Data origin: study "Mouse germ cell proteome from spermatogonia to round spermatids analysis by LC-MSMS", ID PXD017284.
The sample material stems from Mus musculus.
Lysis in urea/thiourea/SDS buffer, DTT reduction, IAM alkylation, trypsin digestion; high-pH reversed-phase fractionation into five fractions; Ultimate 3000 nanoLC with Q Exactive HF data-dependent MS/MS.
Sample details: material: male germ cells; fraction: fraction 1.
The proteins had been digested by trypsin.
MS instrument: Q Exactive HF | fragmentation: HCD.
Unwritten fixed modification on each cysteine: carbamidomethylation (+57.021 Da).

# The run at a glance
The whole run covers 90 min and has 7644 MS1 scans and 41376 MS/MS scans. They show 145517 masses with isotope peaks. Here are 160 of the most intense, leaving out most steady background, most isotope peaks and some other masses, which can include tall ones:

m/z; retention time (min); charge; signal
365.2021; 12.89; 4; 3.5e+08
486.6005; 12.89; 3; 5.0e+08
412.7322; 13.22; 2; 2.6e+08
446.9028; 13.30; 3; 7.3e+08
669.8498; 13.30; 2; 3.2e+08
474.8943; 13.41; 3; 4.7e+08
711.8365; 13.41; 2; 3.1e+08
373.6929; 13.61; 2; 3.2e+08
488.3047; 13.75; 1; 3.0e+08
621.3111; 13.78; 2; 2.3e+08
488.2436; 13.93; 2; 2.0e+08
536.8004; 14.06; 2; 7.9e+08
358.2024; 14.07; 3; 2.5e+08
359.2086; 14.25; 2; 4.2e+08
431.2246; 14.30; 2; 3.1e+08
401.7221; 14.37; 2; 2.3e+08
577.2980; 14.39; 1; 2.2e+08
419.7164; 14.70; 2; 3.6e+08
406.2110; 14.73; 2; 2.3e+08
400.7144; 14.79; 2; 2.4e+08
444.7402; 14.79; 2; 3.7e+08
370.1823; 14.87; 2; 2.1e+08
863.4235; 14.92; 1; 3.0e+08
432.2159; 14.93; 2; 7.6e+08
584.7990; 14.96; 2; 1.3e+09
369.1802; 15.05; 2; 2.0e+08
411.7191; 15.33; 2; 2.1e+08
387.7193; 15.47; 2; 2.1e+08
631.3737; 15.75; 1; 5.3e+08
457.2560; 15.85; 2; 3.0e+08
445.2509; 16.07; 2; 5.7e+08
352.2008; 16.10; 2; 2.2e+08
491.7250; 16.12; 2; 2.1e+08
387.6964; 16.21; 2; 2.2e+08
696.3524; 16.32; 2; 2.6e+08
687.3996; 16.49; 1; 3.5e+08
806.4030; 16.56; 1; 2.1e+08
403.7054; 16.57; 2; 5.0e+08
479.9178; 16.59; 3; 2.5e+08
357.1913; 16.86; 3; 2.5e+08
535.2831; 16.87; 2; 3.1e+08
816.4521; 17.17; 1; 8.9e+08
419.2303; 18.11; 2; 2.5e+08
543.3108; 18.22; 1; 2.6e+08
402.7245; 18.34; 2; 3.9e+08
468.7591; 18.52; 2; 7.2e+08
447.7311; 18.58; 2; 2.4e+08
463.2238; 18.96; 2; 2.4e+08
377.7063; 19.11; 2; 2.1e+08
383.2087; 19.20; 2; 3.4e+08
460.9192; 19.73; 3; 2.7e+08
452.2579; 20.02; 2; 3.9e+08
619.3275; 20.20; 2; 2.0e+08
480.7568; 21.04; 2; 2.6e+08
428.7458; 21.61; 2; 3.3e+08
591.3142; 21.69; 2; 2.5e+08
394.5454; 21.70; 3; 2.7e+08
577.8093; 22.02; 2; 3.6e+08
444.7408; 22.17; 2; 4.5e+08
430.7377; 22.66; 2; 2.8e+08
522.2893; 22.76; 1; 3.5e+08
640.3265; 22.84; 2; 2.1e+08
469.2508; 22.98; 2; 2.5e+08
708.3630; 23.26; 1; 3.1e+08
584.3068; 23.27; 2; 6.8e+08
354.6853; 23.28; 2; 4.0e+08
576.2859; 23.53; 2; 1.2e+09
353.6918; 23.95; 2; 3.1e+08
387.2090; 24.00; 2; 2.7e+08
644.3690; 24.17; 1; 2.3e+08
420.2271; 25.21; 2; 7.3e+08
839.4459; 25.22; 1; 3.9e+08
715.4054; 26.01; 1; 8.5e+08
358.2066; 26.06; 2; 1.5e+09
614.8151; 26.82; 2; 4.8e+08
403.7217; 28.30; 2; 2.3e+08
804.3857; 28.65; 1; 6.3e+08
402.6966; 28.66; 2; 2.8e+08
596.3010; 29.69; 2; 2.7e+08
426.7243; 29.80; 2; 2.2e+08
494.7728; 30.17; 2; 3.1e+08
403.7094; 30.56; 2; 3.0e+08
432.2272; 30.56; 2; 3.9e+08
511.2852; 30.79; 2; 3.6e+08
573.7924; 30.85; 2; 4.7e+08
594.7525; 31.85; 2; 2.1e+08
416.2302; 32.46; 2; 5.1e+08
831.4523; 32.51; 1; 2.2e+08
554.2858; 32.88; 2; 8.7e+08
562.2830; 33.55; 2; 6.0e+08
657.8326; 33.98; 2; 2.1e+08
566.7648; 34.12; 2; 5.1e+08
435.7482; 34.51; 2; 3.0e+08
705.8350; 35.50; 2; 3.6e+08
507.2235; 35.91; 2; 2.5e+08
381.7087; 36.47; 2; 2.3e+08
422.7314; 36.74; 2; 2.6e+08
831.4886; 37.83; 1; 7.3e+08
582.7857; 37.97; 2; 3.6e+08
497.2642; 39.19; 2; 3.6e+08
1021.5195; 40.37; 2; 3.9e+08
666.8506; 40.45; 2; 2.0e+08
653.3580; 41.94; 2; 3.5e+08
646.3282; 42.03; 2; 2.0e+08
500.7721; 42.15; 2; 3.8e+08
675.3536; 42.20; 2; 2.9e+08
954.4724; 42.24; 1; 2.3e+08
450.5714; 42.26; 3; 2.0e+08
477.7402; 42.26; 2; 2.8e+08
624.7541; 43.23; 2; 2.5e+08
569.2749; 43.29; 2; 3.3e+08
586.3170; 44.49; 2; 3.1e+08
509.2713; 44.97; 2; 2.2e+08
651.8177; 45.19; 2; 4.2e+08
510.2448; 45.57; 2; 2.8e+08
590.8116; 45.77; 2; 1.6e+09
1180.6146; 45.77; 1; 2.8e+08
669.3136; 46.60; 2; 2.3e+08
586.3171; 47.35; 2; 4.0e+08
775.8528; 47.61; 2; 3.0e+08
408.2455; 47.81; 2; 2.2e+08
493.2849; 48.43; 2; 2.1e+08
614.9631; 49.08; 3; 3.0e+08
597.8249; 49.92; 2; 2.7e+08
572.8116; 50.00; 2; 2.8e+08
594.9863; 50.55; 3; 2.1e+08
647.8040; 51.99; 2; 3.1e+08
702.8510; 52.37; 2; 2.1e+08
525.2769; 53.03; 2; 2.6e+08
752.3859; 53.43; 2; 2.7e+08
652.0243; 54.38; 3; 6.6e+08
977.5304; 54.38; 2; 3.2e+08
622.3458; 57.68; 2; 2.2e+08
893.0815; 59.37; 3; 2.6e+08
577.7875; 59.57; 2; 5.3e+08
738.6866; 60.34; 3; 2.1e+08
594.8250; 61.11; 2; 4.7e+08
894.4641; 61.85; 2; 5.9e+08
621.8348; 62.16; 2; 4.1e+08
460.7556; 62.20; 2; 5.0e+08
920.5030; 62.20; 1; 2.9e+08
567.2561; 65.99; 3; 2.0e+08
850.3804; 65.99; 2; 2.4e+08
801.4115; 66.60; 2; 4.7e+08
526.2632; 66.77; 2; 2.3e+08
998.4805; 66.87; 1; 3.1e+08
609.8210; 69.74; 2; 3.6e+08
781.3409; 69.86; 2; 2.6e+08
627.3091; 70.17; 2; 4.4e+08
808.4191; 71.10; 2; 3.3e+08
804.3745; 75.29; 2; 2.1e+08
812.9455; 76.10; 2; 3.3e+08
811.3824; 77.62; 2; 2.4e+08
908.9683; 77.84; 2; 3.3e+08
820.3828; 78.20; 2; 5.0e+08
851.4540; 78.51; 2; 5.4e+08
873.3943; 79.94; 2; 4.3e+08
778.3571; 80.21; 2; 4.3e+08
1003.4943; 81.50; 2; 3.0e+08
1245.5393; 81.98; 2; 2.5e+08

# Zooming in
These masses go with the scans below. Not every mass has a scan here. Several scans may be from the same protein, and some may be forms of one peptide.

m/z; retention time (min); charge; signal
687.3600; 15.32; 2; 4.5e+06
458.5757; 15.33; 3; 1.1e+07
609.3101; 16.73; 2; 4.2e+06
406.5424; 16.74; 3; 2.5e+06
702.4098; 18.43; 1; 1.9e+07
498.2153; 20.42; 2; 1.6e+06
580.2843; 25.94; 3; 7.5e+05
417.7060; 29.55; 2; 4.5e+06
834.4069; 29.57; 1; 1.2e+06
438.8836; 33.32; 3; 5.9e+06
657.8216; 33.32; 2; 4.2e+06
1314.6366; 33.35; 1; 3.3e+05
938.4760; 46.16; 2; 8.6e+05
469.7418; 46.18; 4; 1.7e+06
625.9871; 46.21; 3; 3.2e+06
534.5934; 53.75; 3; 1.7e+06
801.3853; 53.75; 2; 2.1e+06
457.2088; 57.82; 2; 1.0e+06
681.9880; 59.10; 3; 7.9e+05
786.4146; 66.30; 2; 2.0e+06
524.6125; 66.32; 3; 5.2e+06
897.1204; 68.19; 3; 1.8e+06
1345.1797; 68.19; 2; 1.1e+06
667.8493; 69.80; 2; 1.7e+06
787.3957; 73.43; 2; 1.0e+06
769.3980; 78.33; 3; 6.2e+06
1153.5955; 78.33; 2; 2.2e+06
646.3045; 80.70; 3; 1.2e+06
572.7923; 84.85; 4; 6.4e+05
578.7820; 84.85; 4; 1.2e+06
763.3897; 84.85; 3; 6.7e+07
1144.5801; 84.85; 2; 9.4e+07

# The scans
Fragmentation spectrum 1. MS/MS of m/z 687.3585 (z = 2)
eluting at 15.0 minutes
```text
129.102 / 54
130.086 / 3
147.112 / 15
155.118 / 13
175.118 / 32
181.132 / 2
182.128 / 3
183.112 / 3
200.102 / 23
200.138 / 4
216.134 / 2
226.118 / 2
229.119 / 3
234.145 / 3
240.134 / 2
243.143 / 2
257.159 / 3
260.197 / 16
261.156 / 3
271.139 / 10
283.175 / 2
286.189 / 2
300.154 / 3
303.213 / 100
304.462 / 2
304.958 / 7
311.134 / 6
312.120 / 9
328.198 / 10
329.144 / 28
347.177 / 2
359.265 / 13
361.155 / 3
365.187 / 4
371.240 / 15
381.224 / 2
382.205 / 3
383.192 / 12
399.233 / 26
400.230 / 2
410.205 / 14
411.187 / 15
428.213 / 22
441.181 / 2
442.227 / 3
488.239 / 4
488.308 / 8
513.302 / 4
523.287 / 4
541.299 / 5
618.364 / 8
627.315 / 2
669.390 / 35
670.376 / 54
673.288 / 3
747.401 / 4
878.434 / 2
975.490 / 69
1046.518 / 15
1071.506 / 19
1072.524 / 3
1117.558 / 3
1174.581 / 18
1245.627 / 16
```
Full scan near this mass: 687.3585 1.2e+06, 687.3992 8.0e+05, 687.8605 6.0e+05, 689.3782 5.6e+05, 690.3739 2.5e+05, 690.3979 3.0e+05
Assignment: KAGAAPMETVDKR
Chance of being right: 99%
Close rivals: none
From: Selenoprotein H (Selenoh, Q3UQA7)
Peaks accounted for:
| m/z | ion |
|---|---|
| 303.213 | y2 |
| 975.490 | y8 |
| 175.118 | y1 |
| 399.233 | b5 |
| 200.102 | int(AGA) |
| 1071.506 | b11 |
| 1174.581 | y11 |
| 1245.627 | y12 |
| 371.240 | a5 |
| 1046.518 | y9 |
| 328.198 | b4 |
| 271.139 | int(AGAA) |
| 618.364 | y5 |
| 747.401 | y6 |
| 200.138 | b2 |
| 488.239 | y8 2+ |
| 183.112 | b2-NH3 |
| 257.159 | b3 |
| 382.205 | b5-NH3 |
| 182.128 | b2-H2O |
| 1117.558 | y10 |
| 878.434 | y7 |
| 400.230 | y3-H2O |
| 240.134 | b3-NH3 |
| 286.189 | y2-NH3 |
| 381.224 | b5-H2O |
| 627.315 | b7 |

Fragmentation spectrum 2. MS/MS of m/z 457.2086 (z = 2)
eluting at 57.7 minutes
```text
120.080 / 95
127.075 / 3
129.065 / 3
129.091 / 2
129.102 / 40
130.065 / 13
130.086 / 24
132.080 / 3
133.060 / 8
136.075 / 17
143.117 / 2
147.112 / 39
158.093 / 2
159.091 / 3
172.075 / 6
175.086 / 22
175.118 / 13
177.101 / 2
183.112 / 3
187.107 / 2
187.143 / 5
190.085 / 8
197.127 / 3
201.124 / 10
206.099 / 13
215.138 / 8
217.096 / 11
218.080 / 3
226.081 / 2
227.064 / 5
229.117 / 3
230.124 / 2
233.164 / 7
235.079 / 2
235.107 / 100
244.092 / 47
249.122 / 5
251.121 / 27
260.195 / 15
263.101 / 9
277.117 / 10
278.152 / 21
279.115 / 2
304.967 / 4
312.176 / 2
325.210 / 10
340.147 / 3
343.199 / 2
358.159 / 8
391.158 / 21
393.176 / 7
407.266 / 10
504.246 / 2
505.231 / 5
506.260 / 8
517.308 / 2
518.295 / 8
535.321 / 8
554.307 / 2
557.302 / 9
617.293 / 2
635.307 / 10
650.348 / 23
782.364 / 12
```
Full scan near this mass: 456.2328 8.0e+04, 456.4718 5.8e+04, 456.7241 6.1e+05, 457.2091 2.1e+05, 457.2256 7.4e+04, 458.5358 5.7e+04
Assignment: MFELDMK
Chance of being right: 99%
Close rivals: none
From: Poly(A) polymerase alpha (Papola, Q61183)
Peaks accounted for:
| m/z | ion |
|---|---|
| 120.080 | Imm-F |
| 129.102 | y1-H2O |
| 147.112 | y1 |
| 251.121 | a2 |
| 130.086 | y1-NH3 |
| 278.152 | y2 |
| 782.364 | y6 |
| 635.307 | y5 |
| 506.260 | y4 |
| 358.159 | int(ELD) |
| 393.176 | y3 |
| 505.231 | int(FELD) |
| 340.147 | int(ELD-H2O) |
| 279.115 | b2 |
| 617.293 | y5-H2O |

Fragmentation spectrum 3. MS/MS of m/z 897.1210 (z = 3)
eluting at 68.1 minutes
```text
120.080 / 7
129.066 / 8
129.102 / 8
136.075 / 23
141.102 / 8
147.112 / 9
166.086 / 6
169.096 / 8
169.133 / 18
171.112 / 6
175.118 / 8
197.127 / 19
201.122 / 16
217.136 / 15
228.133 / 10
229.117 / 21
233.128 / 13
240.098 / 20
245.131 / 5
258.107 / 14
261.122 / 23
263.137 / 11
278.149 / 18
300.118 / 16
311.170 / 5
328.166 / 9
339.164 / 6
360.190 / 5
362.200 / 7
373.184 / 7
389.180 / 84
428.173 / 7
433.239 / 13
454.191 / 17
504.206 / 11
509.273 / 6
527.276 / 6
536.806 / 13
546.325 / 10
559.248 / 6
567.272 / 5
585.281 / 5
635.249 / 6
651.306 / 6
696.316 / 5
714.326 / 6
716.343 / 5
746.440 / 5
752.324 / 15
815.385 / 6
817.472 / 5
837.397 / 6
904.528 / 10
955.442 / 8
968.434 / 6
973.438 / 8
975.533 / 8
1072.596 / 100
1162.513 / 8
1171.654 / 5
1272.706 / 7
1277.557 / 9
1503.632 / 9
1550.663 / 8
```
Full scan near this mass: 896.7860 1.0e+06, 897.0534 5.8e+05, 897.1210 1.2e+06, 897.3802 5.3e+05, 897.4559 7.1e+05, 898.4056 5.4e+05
Assignment: EQVDLETSAVQSETVPASASLLASQK at M+1
Chance of being right: 99%
Close rivals: none
From: Poly(A) polymerase alpha (Papola, Q61183)
Peaks accounted for:
| m/z | ion |
|---|---|
| 1072.596 | y11 |
| 240.098 | b2-H2O |
| 454.191 | b4-H2O |
| 258.107 | b2 |
| 433.239 | y4 |
| 536.806 | y11 2+ |
| 546.325 | y5 |
| 147.112 | y1 |
| 129.102 | y1-H2O |
| 975.533 | y10 |
| 973.438 | b9 |
| 955.442 | b9-H2O |
| 362.200 | y3 |
| 1272.706 | y13 |
| 339.164 | b3-H2O |
| 714.326 | b6 |
| 527.276 | int(PASASL) |
| 815.385 | b7 |
| 1171.654 | y12 |
| 567.272 | b5-H2O |
| 696.316 | b6-H2O |
| 585.281 | b5 |
| 746.440 | y7 |
| 817.472 | y8 |

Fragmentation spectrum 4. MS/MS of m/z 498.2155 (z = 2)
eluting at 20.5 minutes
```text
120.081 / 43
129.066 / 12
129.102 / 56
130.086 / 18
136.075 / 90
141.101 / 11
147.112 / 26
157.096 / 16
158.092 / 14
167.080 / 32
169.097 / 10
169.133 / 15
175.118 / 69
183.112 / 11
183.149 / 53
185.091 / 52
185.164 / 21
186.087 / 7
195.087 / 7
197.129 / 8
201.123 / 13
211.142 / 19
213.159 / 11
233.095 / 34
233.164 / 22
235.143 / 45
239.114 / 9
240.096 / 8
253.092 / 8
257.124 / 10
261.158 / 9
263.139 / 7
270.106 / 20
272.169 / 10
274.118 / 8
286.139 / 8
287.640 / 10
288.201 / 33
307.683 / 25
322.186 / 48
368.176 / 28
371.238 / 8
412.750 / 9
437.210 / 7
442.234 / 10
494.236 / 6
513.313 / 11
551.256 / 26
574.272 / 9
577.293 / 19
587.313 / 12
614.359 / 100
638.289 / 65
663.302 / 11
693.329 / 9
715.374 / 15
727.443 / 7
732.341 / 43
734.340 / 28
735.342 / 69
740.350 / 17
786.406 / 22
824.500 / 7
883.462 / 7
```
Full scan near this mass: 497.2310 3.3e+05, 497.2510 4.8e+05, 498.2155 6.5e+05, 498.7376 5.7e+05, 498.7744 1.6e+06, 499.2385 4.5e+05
Assignment: EMPSGTMSR
Chance of being right: 99%
Close rivals: none
From: Pleckstrin homology domain-containing family G member 5 (Plekhg5, Q66T02)
Peaks accounted for:
| m/z | ion |
|---|---|
| 735.342 | y7 |
| 175.118 | y1 |
| 638.289 | y6 |
| 233.095 | a2 |
| 368.176 | y7 2+ |
| 551.256 | y5 |
| 158.092 | y1-NH3 |
| 494.236 | y4 |

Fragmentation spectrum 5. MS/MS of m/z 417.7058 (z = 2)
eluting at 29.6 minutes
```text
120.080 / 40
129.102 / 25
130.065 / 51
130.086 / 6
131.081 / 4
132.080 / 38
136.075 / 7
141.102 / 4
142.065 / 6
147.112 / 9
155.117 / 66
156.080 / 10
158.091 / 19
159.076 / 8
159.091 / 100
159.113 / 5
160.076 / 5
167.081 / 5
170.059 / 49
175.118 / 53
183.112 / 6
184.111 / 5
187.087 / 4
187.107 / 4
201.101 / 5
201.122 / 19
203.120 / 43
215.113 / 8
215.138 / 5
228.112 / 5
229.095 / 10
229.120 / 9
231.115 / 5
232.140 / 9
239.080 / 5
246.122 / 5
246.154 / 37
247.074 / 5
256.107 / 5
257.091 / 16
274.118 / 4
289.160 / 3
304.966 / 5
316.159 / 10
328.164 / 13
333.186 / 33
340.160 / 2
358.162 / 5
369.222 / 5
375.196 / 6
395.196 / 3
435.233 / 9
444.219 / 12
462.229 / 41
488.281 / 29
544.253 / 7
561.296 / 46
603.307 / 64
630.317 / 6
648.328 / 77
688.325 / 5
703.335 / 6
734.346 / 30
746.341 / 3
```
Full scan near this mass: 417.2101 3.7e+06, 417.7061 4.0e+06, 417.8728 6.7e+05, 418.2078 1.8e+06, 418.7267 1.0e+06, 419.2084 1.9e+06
Assignment: WSVETGR
Chance of being right: 99%
Close rivals: none
From: U3 small nucleolar RNA-interacting protein 2 (Rrp9, Q91WM3)
Peaks accounted for:
| m/z | ion |
|---|---|
| 159.091 | Imm-W |
| 648.328 | y6 |
| 175.118 | y1 |
| 561.296 | y5 |
| 462.229 | y4 |
| 333.186 | y3 |
| 158.091 | y1-NH3 |
| 444.219 | y4-H2O |
| 316.159 | y3-NH3 |
| 232.140 | y2 |
| 215.113 | y2-NH3 |
| 630.317 | y6-H2O |
| 246.122 | a2 |
| 256.107 | b2-H2O |
| 274.118 | b2 |

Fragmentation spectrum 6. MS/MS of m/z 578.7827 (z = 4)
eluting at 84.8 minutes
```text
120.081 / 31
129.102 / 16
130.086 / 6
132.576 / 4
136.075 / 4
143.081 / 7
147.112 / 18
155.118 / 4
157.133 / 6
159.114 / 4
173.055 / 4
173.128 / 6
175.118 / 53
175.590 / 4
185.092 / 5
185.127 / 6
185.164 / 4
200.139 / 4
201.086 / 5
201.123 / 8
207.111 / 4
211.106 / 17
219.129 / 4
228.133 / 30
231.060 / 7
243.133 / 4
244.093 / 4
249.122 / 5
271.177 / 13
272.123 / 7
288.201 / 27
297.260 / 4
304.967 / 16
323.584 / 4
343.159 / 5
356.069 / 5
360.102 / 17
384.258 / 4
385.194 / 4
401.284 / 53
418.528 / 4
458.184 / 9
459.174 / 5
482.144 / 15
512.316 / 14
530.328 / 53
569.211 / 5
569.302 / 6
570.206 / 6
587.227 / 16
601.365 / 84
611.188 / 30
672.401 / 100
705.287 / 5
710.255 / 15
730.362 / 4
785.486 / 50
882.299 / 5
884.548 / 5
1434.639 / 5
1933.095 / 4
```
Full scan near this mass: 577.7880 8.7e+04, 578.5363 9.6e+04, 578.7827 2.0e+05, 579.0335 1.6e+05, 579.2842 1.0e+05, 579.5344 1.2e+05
Assignment: VQDDEVGDGTTSVTVLAAELLR, carrying an aluminium ion in place of three protons (+23.958 Da) at an undetermined site
Chance of being right: 90%
Close rivals: none
From: T-complex protein 1 subunit beta (Cct2, P80314)
Peaks accounted for:
| m/z | ion |
|---|---|
| 672.401 | y6 |
| 601.365 | y5 |
| 530.328 | y4 |
| 175.118 | y1 |
| 401.284 | y3 |
| 785.486 | y7 |
| 228.133 | b2 |
| 611.188 | b5 |
| 288.201 | y2 |
| 211.106 | b2-NH3 |
| 710.255 | b6 |
| 482.144 | b4 |
| 512.316 | y4-H2O |
| 271.177 | y2-NH3 |
| 201.123 | int(VT) |
| 143.081 | int(AA) |
| 272.123 | int(VGD) |
| 173.128 | int(VT-CO) |
| 185.127 | int(LA) |
| 157.133 | int(LA-CO) |
| 201.086 | int(AE) |
| 884.548 | y8 |
| 343.159 | b3 |
| 882.299 | b8 |
| 384.258 | y3-NH3 |
| 243.133 | int(EL) |
| 173.055 | int(GD) |
| 200.139 | a2 |
| 244.093 | int(QD) |

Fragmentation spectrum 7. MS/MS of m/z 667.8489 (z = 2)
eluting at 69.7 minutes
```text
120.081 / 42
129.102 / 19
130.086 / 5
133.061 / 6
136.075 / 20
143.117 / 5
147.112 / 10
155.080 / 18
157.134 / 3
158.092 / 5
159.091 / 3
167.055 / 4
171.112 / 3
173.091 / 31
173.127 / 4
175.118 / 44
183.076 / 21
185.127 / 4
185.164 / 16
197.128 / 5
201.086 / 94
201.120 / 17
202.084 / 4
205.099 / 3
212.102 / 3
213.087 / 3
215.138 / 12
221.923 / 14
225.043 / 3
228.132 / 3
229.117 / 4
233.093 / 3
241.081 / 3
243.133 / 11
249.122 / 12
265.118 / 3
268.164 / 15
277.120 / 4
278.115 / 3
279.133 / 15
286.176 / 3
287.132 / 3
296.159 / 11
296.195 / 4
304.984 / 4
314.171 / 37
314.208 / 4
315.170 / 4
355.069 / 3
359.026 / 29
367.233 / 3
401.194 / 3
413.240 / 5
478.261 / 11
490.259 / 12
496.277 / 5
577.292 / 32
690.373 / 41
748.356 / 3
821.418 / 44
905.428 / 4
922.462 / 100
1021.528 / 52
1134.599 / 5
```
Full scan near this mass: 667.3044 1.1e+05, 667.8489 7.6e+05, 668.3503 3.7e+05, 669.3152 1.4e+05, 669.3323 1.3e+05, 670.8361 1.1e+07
Assignment: EAIVTMISSVER
Chance of being right: 99%
Close rivals: none
From: Pleckstrin homology domain-containing family G member 5 (Plekhg5, Q66T02)
Peaks accounted for:
| m/z | ion |
|---|---|
| 922.462 | y8 |
| 201.086 | b2 |
| 1021.528 | y9 |
| 821.418 | y7 |
| 175.118 | y1 |
| 690.373 | y6 |
| 314.171 | b3 |
| 577.292 | y5 |
| 173.091 | a2 |
| 183.076 | b2-H2O |
| 490.259 | y4 |
| 296.159 | b3-H2O |
| 158.092 | y1-NH3 |
| 1134.599 | y10 |
| 413.240 | b4 |
| 496.277 | b5-H2O |
| 296.195 | int(IVT-H2O) |
| 314.208 | int(IVT) |
| 229.117 | int(VE) |
| 185.127 | int(AI) |
| 905.428 | y8-NH3 |
| 157.134 | int(AI-CO) |
| 233.093 | int(TM) |
| 286.176 | a3 |
| 205.099 | int(TM-CO) |
| 287.132 | y2-NH3 |

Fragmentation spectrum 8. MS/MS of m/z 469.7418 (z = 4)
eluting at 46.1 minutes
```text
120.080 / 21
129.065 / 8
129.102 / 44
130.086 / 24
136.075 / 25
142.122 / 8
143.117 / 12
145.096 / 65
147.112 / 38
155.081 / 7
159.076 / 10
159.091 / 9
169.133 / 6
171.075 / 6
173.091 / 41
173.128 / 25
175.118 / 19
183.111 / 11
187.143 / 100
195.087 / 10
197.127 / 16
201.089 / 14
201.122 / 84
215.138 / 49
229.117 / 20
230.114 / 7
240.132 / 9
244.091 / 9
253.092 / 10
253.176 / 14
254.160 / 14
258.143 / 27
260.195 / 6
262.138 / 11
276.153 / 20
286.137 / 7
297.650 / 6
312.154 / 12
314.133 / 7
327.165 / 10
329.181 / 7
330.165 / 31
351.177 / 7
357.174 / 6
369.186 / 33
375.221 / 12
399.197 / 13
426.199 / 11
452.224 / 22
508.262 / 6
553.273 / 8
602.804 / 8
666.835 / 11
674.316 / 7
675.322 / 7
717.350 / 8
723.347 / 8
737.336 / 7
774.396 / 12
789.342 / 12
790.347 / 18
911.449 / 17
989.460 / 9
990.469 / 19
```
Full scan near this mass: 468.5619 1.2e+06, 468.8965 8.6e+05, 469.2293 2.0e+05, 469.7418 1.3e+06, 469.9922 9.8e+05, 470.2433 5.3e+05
Assignment: TLDLTGAVGHHGDNLVEK
Chance of being right: 99%
Close rivals: none
From: Sec1 family domain-containing protein 2 (Scfd2, Q8BTY8)
Peaks accounted for:
| m/z | ion |
|---|---|
| 187.143 | a2 |
| 215.138 | b2 |
| 129.102 | y1-H2O |
| 147.112 | y1 |
| 369.186 | y10 3+ |
| 330.165 | b3 |
| 258.143 | y2-H2O |
| 130.086 | y1-NH3 |
| 276.153 | y2 |
| 911.449 | y8 |
| 197.127 | b2-H2O |
| 774.396 | y7 |
| 312.154 | b3-H2O |
| 375.221 | y3 |
| 666.835 | y13 2+ |
| 717.350 | y14 2+ |
| 553.273 | y10 2+ |
| 602.804 | y11 2+ |
| 329.181 | int(TGAV) |
| 230.114 | int(TGA) |

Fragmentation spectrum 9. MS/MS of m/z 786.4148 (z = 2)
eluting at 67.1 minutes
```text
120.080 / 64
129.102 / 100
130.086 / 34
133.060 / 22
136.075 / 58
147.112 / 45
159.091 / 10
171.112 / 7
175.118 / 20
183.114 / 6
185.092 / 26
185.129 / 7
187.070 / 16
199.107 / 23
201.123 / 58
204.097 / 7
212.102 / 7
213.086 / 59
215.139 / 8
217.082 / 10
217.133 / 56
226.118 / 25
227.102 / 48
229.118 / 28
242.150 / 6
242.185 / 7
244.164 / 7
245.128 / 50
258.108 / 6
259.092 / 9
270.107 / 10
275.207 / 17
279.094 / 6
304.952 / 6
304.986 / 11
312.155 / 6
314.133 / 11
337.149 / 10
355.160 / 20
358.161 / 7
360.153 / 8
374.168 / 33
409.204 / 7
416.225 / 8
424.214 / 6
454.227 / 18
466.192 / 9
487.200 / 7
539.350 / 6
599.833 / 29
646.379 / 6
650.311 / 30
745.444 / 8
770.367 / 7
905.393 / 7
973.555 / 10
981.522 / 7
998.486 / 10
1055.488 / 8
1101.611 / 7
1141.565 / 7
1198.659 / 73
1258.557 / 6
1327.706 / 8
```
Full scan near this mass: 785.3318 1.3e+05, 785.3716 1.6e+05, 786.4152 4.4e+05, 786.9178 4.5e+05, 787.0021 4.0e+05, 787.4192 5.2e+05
Assignment: FPEPQEVVEELKK
Chance of being right: 99%
Close rivals: none
From: Selenoprotein H (Selenoh, Q3UQA7)
Peaks accounted for:
| m/z | ion |
|---|---|
| 129.102 | y1-H2O |
| 1198.659 | y10 |
| 120.080 | Imm-F |
| 217.133 | a2 |
| 245.128 | b2 |
| 147.112 | y1 |
| 130.086 | y1-NH3 |
| 374.168 | b3 |
| 599.833 | y10 2+ |
| 355.160 | int(EPQ) |
| 454.227 | int(PQEV) |
| 275.207 | y2 |
| 337.149 | int(EPQ-H2O) |
| 973.555 | y8 |
| 745.444 | y6 |
| 1327.706 | y11 |
| 1055.488 | b9 |
| 358.161 | int(VEE) |
| 1101.611 | y9 |
| 646.379 | y5 |

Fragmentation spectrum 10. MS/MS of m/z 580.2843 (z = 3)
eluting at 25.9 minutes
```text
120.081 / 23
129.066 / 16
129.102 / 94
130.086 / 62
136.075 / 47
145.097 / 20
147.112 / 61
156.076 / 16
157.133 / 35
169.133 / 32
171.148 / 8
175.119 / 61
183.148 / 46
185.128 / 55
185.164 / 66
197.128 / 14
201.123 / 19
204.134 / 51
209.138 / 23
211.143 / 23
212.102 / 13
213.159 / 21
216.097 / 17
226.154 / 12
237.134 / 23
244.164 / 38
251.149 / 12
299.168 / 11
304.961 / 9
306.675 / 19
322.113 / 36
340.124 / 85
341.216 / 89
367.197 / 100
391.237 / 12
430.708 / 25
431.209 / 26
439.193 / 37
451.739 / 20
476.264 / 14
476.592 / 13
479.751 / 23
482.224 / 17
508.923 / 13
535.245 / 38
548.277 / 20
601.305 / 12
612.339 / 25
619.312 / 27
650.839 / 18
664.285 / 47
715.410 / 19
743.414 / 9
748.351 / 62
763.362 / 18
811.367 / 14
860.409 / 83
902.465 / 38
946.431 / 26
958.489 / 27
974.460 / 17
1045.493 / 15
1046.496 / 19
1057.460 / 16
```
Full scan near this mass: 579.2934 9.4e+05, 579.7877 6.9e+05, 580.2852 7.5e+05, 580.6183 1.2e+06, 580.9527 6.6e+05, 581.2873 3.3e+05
Assignment: SDHVVGAGNPEREPFK
Chance of being right: 85%
Close rivals: SDHVVGAGNPEREFPK, 5%
The peaks leave doubt about the order of one residue pair.
From: Doublesex- and mab-3-related transcription factor B1 (Dmrtb1, A2A9I7)
Peaks accounted for (best match):
| m/z | ion |
|---|---|
| 129.102 | y1-H2O |
| 340.124 | b3 |
| 130.086 | y1-NH3 |
| 147.112 | y1 |
| 902.465 | y7 |
| 439.193 | b4 |
| 322.113 | b3-H2O |
| 120.081 | Imm-F |
| 451.739 | y7 2+ |
| 650.839 | y12 2+ |
| 601.305 | y11 2+ |
| 391.237 | y3 |

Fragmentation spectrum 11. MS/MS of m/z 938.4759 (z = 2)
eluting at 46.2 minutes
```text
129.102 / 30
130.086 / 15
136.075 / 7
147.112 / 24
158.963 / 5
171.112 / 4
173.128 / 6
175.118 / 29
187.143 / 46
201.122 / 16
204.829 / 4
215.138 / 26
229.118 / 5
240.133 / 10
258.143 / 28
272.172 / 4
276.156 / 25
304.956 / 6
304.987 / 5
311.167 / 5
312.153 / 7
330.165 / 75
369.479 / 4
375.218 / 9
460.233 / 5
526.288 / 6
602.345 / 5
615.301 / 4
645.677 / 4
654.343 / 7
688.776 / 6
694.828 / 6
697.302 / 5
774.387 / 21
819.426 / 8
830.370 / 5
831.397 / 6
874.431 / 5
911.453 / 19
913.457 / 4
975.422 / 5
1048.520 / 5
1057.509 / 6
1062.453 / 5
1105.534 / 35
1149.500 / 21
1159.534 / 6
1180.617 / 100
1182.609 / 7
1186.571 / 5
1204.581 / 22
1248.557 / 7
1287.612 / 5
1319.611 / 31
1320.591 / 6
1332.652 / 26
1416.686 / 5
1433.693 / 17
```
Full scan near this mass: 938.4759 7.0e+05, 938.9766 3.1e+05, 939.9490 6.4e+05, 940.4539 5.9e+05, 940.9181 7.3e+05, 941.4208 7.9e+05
Same neutral mass as scan 8, in a different charge state and at about the same time. Recurring here: scan 8's b2, b3, y1, y2, y3, y7 and y8.
Assignment: TLDLTGAVGHHGDNLVEK
Chance of being right: 99%
Close rivals: none
From: Sec1 family domain-containing protein 2 (Scfd2, Q8BTY8)
Peaks accounted for:
| m/z | ion |
|---|---|
| 330.165 | b3 |
| 187.143 | a2 |
| 1105.534 | y10 |
| 129.102 | y1-H2O |
| 258.143 | y2-H2O |
| 1332.652 | y13 |
| 215.138 | b2 |
| 276.156 | y2 |
| 147.112 | y1 |
| 1204.581 | y11 |
| 774.387 | y7 |
| 911.453 | y8 |
| 1433.693 | y14 |
| 201.122 | int(LD-CO) |
| 130.086 | y1-NH3 |
| 375.218 | y3 |
| 312.153 | b3-H2O |
| 654.343 | b7-H2O |
| 526.288 | b5-H2O |
| 694.828 | b14 2+ |
| 831.397 | y16 2+ |
| 1416.686 | y14-NH3 |
| 1048.520 | y9 |
| 602.345 | y5 |
| 1186.571 | y11-H2O |
| 229.118 | int(LD) |
| 171.112 | int(AV) |

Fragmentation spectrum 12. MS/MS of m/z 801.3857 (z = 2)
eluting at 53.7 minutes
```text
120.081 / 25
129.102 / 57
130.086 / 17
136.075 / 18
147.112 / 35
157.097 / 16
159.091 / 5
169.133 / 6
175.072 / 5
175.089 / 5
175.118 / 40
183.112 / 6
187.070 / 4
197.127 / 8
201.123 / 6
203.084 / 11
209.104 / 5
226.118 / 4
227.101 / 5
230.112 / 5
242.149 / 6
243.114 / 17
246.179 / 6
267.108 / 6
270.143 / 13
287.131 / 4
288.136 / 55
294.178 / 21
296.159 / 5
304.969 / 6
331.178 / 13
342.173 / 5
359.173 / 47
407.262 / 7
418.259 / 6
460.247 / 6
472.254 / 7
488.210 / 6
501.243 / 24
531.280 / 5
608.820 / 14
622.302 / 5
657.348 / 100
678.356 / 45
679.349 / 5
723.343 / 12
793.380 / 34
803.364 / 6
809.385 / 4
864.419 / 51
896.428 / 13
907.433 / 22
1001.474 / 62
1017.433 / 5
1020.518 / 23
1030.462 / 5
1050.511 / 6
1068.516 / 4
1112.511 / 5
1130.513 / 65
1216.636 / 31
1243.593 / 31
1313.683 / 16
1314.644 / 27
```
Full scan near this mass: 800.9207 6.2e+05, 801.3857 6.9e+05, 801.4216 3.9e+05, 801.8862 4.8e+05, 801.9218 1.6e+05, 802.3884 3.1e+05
Assignment: GVMAIEHADFAGVER
Chance of being right: 99%
Close rivals: none
From: T-complex protein 1 subunit beta (Cct2, P80314)
Peaks accounted for:
| m/z | ion |
|---|---|
| 1130.513 | y10 |
| 1001.474 | y9 |
| 129.102 | a2 |
| 288.136 | b3 |
| 864.419 | y8 |
| 359.173 | b4 |
| 678.356 | y6 |
| 175.118 | y1 |
| 793.380 | y7 |
| 1243.593 | y11 |
| 1314.644 | y12 |
| 120.081 | Imm-F |
| 501.243 | y9 2+ |
| 157.097 | b2 |
| 331.178 | a4 |
| 723.343 | y13 2+ |
| 203.084 | int(MA) |
| 472.254 | b5 |
| 267.108 | int(EH) |
| 460.247 | y4 |
| 1112.511 | y10-H2O |
| 531.280 | y5 |
| 622.302 | y11 2+ |
| 175.089 | int(MA-CO) |
| 209.104 | int(HA) |
| 809.385 | b8 |
| 187.070 | int(AD) |
| 287.131 | y2-NH3 |

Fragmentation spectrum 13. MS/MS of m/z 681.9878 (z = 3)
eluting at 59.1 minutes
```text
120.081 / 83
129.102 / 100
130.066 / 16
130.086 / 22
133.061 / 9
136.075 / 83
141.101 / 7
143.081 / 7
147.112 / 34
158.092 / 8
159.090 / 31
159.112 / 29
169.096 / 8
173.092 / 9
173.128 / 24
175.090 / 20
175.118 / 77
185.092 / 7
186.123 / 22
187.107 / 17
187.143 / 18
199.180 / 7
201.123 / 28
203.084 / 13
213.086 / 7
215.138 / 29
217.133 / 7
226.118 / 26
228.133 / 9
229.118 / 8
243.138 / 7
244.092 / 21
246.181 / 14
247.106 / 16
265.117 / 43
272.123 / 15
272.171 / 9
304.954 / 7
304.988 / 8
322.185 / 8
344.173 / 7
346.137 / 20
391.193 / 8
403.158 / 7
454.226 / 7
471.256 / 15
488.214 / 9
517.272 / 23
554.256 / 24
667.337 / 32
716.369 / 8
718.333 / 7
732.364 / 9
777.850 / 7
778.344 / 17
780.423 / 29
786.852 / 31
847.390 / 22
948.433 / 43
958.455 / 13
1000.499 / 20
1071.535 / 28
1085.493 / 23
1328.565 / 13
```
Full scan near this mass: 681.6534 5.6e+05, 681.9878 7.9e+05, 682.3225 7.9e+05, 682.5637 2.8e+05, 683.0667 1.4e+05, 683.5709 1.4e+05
Assignment: KNLDPFNEHTDEELWR at M+1
Chance of being right: 90%
Close rivals: none
From: ATP-binding cassette sub-family C member 4 (Abcc4, E9Q236)
Peaks accounted for:
| m/z | ion |
|---|---|
| 120.081 | Imm-F |
| 175.118 | y1 |
| 948.433 | y7 |
| 159.090 | Imm-W |
| 786.852 | y12 2+ |
| 226.118 | b2-NH3 |
| 1085.493 | y8 |
| 847.390 | y6 |
| 778.344 | y12-NH3 2+ |
| 471.256 | b4 |
| 958.455 | b8 |
| 1328.565 | y10 |
| 732.364 | y5 |
| 488.214 | int(PFNE) |
| 158.092 | y1-NH3 |
| 454.226 | b4-NH3 |
| 344.173 | y2-NH3 |
| 777.850 | y12-H2O 2+ |

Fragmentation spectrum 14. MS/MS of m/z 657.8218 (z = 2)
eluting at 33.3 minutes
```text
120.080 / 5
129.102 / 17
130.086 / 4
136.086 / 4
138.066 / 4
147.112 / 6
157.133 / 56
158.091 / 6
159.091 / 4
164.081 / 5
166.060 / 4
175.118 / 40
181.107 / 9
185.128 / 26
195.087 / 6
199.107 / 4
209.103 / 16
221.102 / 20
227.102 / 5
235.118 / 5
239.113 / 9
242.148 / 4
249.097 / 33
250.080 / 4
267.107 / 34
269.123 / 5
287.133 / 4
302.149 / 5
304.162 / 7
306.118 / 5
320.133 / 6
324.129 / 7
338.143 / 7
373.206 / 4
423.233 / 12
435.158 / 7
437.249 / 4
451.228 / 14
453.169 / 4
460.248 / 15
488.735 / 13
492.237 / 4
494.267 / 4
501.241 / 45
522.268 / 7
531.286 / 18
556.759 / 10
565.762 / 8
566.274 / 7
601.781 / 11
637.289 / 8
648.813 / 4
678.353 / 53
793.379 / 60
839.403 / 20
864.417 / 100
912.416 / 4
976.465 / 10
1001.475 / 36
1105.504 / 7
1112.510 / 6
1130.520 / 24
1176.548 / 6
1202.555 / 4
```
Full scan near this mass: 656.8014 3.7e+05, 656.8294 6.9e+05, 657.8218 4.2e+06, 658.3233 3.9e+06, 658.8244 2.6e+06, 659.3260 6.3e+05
Relative to scan 12, the neutral mass is about 287.13 Da lighter. Shared peaks include that scan's y4, y5, y6, y7, y8, y9, y9 2+ and y10. Moved by the same mass: that scan's b5 to 185.128 (b2 here), b8 to 522.268 (b5 here).
Assignment: AIEHADFAGVER
Chance of being right: 99%
Close rivals: none
From: T-complex protein 1 subunit beta (Cct2, P80314)
Peaks accounted for:
| m/z | ion |
|---|---|
| 864.417 | y8 |
| 793.379 | y7 |
| 157.133 | a2 |
| 678.353 | y6 |
| 501.241 | y9 2+ |
| 175.118 | y1 |
| 1001.475 | y9 |
| 267.107 | int(EH) |
| 249.097 | int(EH-H2O) |
| 185.128 | b2 |
| 1130.520 | y10 |
| 531.286 | y5 |
| 209.103 | int(HA) |
| 460.248 | y4 |
| 451.228 | b4 |
| 423.233 | a4 |
| 556.759 | y10-H2O 2+ |
| 239.113 | int(EH-CO) |
| 181.107 | int(HA-CO) |
| 565.762 | y10 2+ |
| 637.289 | b6 |
| 338.143 | int(EHA) |
| 324.129 | int(HAD) |
| 522.268 | b5 |
| 304.162 | y2 |
| 1112.510 | y10-H2O |
| 320.133 | int(EHA-H2O) |
| 158.091 | y1-NH3 |
| 120.080 | Imm-F |
| 494.267 | a5 |
| 287.133 | y2-NH3 |
| 912.416 | b9 |
| 648.813 | precursor-H2O 2+ |
| 453.169 | int(EHAD) |
| 492.237 | y9-H2O 2+ |

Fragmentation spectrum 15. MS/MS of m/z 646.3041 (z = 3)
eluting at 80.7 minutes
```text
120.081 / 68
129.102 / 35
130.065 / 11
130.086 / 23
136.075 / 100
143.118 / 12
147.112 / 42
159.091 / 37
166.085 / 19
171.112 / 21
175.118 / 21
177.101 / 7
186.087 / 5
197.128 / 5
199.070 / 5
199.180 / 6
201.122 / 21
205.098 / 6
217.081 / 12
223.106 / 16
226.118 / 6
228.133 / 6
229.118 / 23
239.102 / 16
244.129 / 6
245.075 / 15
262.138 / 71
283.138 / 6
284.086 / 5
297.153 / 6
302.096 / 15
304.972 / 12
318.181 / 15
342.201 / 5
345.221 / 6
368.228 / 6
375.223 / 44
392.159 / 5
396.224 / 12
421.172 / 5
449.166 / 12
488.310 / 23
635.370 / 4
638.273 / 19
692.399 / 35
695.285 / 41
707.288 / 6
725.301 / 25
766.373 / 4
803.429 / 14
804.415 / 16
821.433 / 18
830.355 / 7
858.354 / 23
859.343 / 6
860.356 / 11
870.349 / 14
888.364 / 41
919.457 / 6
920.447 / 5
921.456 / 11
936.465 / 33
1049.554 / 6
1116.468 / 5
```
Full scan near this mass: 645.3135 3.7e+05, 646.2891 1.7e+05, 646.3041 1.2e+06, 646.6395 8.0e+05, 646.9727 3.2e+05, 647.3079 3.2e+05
Assignment: LGGSLADSYLDEGFLLDK plus an aluminium ion in place of three protons (+23.958 Da), site not determined
Chance of being right: 90%
Close rivals: none
From: T-complex protein 1 subunit beta (Cct2, P80314)
Peaks accounted for:
| m/z | ion |
|---|---|
| 136.075 | Imm-Y |
| 262.138 | y2 |
| 120.081 | Imm-F |
| 375.223 | y3 |
| 147.112 | y1 |
| 888.364 | b9 |
| 692.399 | y6 |
| 129.102 | y1-H2O |
| 936.465 | y8 |
| 725.301 | b8 |
| 488.310 | y4 |
| 229.118 | int(LD) |
| 130.086 | y1-NH3 |
| 171.112 | b2 |
| 201.122 | int(SL) |
| 638.273 | b7 |
| 821.433 | y7 |
| 804.415 | y7-NH3 |
| 302.096 | int(DEG) |
| 318.181 | int(GFL) |
| 245.075 | int(DE) |
| 803.429 | y7-H2O |
| 870.349 | b9-H2O |
| 449.166 | int(DEGF) |
| 217.081 | int(DE-CO) |
| 143.118 | a2 |
| 177.101 | int(GF-CO) |
| 707.288 | b8-H2O |
| 1049.554 | y9 |
| 228.133 | b3 |
| 205.098 | int(GF) |
| 244.129 | y2-H2O |
| 297.153 | b4-H2O |
| 284.086 | int(DEG-H2O) |
| 1116.468 | b11 |
| 342.201 | int(LLD) |
| 635.370 | y5 |

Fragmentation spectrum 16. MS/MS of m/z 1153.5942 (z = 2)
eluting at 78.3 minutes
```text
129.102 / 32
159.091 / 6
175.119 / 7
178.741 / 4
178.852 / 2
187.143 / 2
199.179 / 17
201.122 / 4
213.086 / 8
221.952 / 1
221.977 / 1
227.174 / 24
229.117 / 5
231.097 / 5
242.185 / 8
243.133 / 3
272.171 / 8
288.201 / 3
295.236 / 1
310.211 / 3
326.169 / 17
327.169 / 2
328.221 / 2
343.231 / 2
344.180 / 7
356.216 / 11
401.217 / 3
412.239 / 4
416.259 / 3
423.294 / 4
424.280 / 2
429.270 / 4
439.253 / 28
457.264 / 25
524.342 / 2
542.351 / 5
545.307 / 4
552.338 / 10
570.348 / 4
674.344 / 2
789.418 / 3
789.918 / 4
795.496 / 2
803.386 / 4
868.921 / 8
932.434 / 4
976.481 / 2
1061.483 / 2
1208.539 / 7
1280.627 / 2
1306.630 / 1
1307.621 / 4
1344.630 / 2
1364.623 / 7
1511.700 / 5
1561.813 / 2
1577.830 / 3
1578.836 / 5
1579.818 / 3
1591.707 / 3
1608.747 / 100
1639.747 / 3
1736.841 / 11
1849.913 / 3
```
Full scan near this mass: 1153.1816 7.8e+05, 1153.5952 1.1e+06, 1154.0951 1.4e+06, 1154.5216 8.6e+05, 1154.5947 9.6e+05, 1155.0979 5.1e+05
Assignment: LIETLKPFGVFEEEEELQR
Chance of being right: 99%
Close rivals: none
From: Poly(A) polymerase alpha (Papola, Q61183)
Peaks accounted for:
| m/z | ion |
|---|---|
| 1608.747 | y13 |
| 439.253 | b4-H2O |
| 457.264 | b4 |
| 227.174 | b2 |
| 199.179 | a2 |
| 326.169 | int(IET-H2O) |
| 356.216 | b3 |
| 1736.841 | y14 |
| 552.338 | b5-H2O |
| 868.921 | y14 2+ |
| 213.086 | int(ET-H2O) |
| 242.185 | int(LK) |
| 1208.539 | y9 |
| 344.180 | int(IET) |
| 175.119 | y1 |
| 1364.623 | y11 |
| 542.351 | a5 |
| 1511.700 | y12 |
| 231.097 | int(ET) |
| 1307.621 | y10 |
| 932.434 | y7 |
| 570.348 | b5 |
| 429.270 | a4 |
| 545.307 | y4 |
| 803.386 | y6 |
| 416.259 | y3 |
| 1591.707 | y13-NH3 |
| 243.133 | int(IE) |
| 401.217 | int(PFGV) |
| 1849.913 | y15 |
| 328.221 | a3 |
| 795.496 | b7 |
| 343.231 | int(TLK) |
| 674.344 | y5 |
| 1061.483 | y8 |

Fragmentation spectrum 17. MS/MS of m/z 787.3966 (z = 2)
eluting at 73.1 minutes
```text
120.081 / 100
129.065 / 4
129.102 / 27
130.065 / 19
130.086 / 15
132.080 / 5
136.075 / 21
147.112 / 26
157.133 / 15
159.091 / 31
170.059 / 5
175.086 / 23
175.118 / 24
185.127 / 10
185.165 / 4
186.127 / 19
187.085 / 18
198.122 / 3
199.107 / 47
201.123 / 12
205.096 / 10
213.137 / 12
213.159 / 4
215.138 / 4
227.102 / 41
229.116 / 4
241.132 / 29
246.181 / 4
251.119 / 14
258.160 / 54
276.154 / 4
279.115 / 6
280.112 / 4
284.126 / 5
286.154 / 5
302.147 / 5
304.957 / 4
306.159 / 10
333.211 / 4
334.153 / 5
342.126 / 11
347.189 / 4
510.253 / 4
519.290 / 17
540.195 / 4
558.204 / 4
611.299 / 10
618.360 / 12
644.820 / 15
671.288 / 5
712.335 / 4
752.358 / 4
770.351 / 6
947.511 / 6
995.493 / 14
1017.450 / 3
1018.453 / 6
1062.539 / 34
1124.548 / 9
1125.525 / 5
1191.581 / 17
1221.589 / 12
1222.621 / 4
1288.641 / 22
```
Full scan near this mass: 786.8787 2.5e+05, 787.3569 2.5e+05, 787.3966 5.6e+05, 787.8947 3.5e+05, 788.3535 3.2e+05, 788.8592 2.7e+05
Assignment: WVPEN[Deamidated]SEIVWSVK
Chance of being right: 99%
Close rivals: none
From: AP-1 complex subunit mu-1 (Ap1m1, P35585)
Peaks accounted for:
| m/z | ion |
|---|---|
| 258.160 | a2 |
| 1062.539 | y9 |
| 159.091 | Imm-W |
| 129.102 | y1-H2O |
| 147.112 | y1 |
| 1288.641 | y11 |
| 1191.581 | y10 |
| 519.290 | y4 |
| 130.086 | y1-NH3 |
| 644.820 | y11 2+ |
| 618.360 | y5 |
| 342.126 | int(PEN[Deamidated]) |
| 947.511 | y8 |
| 671.288 | int(PEN[Deamidated]SEI) |
| 286.154 | b2 |
| 333.211 | y3 |
| 558.204 | int(PEN[Deamidated]SE) |
| 246.181 | y2 |

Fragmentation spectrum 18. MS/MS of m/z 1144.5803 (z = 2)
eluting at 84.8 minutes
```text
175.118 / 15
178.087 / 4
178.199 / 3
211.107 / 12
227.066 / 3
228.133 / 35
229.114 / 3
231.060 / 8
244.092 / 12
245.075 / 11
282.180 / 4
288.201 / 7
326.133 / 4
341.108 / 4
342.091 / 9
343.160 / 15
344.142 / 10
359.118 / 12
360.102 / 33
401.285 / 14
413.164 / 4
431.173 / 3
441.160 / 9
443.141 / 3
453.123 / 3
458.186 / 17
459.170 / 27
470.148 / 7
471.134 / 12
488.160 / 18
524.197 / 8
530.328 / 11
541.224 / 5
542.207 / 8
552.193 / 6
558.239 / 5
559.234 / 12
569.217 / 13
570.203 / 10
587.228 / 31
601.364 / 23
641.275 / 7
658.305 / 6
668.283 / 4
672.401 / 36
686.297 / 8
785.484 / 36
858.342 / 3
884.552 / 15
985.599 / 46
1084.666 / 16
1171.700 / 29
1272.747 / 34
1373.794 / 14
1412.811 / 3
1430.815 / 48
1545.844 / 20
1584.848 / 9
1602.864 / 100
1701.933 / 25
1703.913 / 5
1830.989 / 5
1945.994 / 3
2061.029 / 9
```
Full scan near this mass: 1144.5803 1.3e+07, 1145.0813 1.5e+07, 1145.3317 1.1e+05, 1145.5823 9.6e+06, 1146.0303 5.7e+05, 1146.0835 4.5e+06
Relative to scan 6, this peptide measures about 23.96 Da lighter. Shared peaks include that scan's y1, y2, y3, y4, y5, y6, y7 and y8. Moved by the same mass: scan 6's b4 to 458.186, b5 to 587.228, b6 to 686.297, b8 to 858.342.
Assignment: VQDDEVGDGTTSVTVLAAELLR
Chance of being right: 99%
Close rivals: none
From: T-complex protein 1 subunit beta (Cct2, P80314)
Peaks accounted for:
| m/z | ion |
|---|---|
| 1602.864 | y16 |
| 1430.815 | y14 |
| 985.599 | y9 |
| 785.484 | y7 |
| 672.401 | y6 |
| 228.133 | b2 |
| 1272.747 | y12 |
| 360.102 | int(DDE) |
| 587.228 | b5 |
| 1171.700 | y11 |
| 459.170 | int(DDEV) |
| 1701.933 | y17 |
| 601.364 | y5 |
| 1545.844 | y15 |
| 488.160 | int(QDDE) |
| 458.186 | b4 |
| 1084.666 | y10 |
| 343.160 | b3 |
| 175.118 | y1 |
| 884.552 | y8 |
| 1373.794 | y13 |
| 401.285 | y3 |
| 569.217 | b5-H2O |
| 211.107 | b2-NH3 |
| 244.092 | int(QD) |
| 559.234 | a5 |
| 359.118 | int(QDD) |
| 245.075 | int(DE) |
| 530.328 | y4 |
| 570.203 | b5-NH3 |
| 344.142 | int(DEV) |
| 441.160 | b4-NH3 |
| 1584.848 | y16-H2O |
| 2061.029 | y20 |
| 342.091 | int(DDE-H2O) |
| 231.060 | int(DD) |
| 686.297 | b6 |
| 288.201 | y2 |
| 658.305 | a6 |
| 668.283 | b6-H2O |
| 326.133 | b3-NH3 |
| 858.342 | b8 |
| 1945.994 | y19 |
| 1412.811 | y14-H2O |
| 227.066 | int(DE-H2O) |

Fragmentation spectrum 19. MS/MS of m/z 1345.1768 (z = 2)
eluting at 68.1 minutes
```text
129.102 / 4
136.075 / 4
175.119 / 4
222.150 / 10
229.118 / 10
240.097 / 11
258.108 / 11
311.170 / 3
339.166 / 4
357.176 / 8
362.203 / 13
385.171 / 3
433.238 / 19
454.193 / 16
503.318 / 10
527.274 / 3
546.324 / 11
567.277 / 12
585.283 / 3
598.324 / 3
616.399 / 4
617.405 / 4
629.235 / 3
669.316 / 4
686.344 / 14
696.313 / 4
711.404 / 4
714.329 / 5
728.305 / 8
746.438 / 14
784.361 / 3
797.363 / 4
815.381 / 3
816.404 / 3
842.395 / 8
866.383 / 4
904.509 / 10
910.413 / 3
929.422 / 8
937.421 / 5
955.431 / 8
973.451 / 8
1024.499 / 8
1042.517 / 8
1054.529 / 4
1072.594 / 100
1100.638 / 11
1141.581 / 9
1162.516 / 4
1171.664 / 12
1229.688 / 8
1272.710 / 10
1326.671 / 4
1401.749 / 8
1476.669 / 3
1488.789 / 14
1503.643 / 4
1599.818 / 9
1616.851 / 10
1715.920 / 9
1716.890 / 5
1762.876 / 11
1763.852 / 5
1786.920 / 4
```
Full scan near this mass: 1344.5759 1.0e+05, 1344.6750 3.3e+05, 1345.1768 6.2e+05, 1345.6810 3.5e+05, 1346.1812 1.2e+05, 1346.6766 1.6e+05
Assignment: EQVDLETSAVQSETVPASASLLASQK at M+1
Chance of being right: 99%
Close rivals: none
From: Poly(A) polymerase alpha (Papola, Q61183)
Peaks accounted for:
| m/z | ion |
|---|---|
| 1072.594 | y11 |
| 433.238 | y4 |
| 454.193 | b4-H2O |
| 1488.789 | y15 |
| 746.438 | y7 |
| 362.203 | y3 |
| 1171.664 | y12 |
| 567.277 | b5-H2O |
| 240.097 | b2-H2O |
| 258.108 | b2 |
| 546.324 | y5 |
| 904.509 | y9 |
| 1616.851 | y16 |
| 1272.710 | y13 |
| 229.118 | int(DL) |
| 1715.920 | y17 |
| 1599.818 | y16-NH3 |
| 1401.749 | y14 |
| 955.431 | b9-H2O |
| 973.451 | b9 |
| 357.176 | b3 |
| 714.329 | b6 |
| 339.166 | b3-H2O |
| 696.313 | b6-H2O |
| 797.363 | b7-H2O |
| 129.102 | y1-H2O |
| 585.283 | b5 |
| 815.381 | b7 |

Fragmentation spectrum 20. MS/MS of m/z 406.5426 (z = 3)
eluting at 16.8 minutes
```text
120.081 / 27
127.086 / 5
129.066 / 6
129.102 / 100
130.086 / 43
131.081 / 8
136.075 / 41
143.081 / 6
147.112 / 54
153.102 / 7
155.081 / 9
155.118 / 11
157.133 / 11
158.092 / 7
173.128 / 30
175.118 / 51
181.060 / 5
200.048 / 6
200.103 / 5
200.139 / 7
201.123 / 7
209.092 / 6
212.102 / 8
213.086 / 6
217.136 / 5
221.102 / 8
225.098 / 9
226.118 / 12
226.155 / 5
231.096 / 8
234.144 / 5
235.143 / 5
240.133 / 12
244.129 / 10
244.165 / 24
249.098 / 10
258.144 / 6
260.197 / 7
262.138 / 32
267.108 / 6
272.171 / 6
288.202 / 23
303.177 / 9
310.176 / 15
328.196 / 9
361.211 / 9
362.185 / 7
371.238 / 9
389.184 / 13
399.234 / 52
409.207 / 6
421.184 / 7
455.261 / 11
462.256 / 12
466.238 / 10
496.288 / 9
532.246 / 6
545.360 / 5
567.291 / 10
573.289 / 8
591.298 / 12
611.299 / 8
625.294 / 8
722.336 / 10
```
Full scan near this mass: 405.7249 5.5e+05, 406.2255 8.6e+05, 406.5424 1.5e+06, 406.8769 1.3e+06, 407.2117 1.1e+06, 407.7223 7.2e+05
Against scan 1, this peptide measures about 156.10 Da lighter. Recurring here: scan 1's b2, b4 and b5. Shifted by that mass: scan 1's y2 to 147.112 (y1 here), y5 to 462.256 (y4 here), y6 to 591.298 (y5 here), y7 to 722.336 (y6 here).
Assignment: KAGAAPMETVDK
Chance of being right: 99%
Close rivals: none
From: Selenoprotein H (Selenoh, Q3UQA7)
Peaks accounted for:
| m/z | ion |
|---|---|
| 129.102 | y1-H2O |
| 147.112 | y1 |
| 399.234 | b5 |
| 130.086 | y1-NH3 |
| 262.138 | y2 |
| 120.081 | b3-H2O 2+ |
| 462.256 | y4 |
| 591.298 | y5 |
| 240.133 | b3-NH3 |
| 244.129 | y2-H2O |
| 722.336 | y6 |
| 371.238 | a5 |
| 361.211 | y3 |
| 328.196 | b4 |
| 496.288 | b6 |
| 573.289 | y5-H2O |
| 200.139 | b2 |
| 200.103 | int(AGA) |

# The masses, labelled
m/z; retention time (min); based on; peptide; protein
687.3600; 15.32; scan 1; KAGAAPMETVDKR; Selenoh
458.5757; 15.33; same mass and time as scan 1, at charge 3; KAGAAPMETVDKR; Selenoh
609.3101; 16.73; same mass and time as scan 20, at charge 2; KAGAAPMETVDK; Selenoh
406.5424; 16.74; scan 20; KAGAAPMETVDK; Selenoh
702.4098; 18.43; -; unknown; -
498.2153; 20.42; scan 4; EMPSGTMSR; Plekhg5
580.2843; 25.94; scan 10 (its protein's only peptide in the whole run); SDHVVGAGNPEREPFK; Dmrtb1 (rests on one peptide)
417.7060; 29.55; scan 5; WSVETGR; Rrp9
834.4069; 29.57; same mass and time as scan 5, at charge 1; WSVETGR; Rrp9
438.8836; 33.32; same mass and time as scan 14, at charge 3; AIEHADFAGVER; Cct2
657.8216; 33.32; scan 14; AIEHADFAGVER; Cct2
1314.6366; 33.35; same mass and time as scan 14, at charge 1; AIEHADFAGVER; Cct2
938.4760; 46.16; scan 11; TLDLTGAVGHHGDNLVEK; Scfd2
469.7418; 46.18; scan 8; TLDLTGAVGHHGDNLVEK; Scfd2
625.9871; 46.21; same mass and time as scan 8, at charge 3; TLDLTGAVGHHGDNLVEK; Scfd2
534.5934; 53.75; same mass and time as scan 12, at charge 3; GVMAIEHADFAGVER; Cct2
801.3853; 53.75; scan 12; GVMAIEHADFAGVER; Cct2
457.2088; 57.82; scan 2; MFELDMK; Papola
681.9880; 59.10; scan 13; KNLDPFNEHTDEELWR at M+1; Abcc4
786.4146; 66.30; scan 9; FPEPQEVVEELKK; Selenoh
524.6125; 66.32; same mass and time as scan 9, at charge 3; FPEPQEVVEELKK; Selenoh
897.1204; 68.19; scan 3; EQVDLETSAVQSETVPASASLLASQK at M+1; Papola
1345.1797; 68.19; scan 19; EQVDLETSAVQSETVPASASLLASQK at M+1; Papola
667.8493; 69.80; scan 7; EAIVTMISSVER; Plekhg5
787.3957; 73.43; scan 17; WVPEN[Deamidated]SEIVWSVK; Ap1m1
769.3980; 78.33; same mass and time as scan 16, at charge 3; LIETLKPFGVFEEEEELQR; Papola
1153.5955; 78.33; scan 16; LIETLKPFGVFEEEEELQR; Papola
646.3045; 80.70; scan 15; LGGSLADSYLDEGFLLDK with an aluminium ion in place of three protons (+23.958 Da) (unlocalised); Cct2
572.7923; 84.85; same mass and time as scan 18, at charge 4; VQDDEVGDGTTSVTVLAAELLR; Cct2
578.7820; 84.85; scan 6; VQDDEVGDGTTSVTVLAAELLR, carrying an aluminium ion in place of three protons (+23.958 Da) at an undetermined site; Cct2
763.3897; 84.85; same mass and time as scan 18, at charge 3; VQDDEVGDGTTSVTVLAAELLR; Cct2
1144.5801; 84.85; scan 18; VQDDEVGDGTTSVTVLAAELLR; Cct2

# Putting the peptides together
- Scans 1, 9 and 20: 3 peptides of Selenoprotein H (Selenoh, Q3UQA7). These scans cover residues 9-21 and 101-113 of its 116 residues.
- Scans 2, 3, 16 and 19: 3 peptides of Poly(A) polymerase alpha (Papola, Q61183). These scans cover residues 42-60, 476-482 and 684-709 of its 739 residues.
- Scans 4 and 7: 2 peptides of Pleckstrin homology domain-containing family G member 5 (Plekhg5, Q66T02). These scans cover residues 579-590 and 1026-1034 of its 1073 residues.
- Scans 6, 12, 14, 15 and 18: 4 peptides of T-complex protein 1 subunit beta (Cct2, P80314). These scans cover residues 90-111, 205-222 and 308-322 of its 535 residues.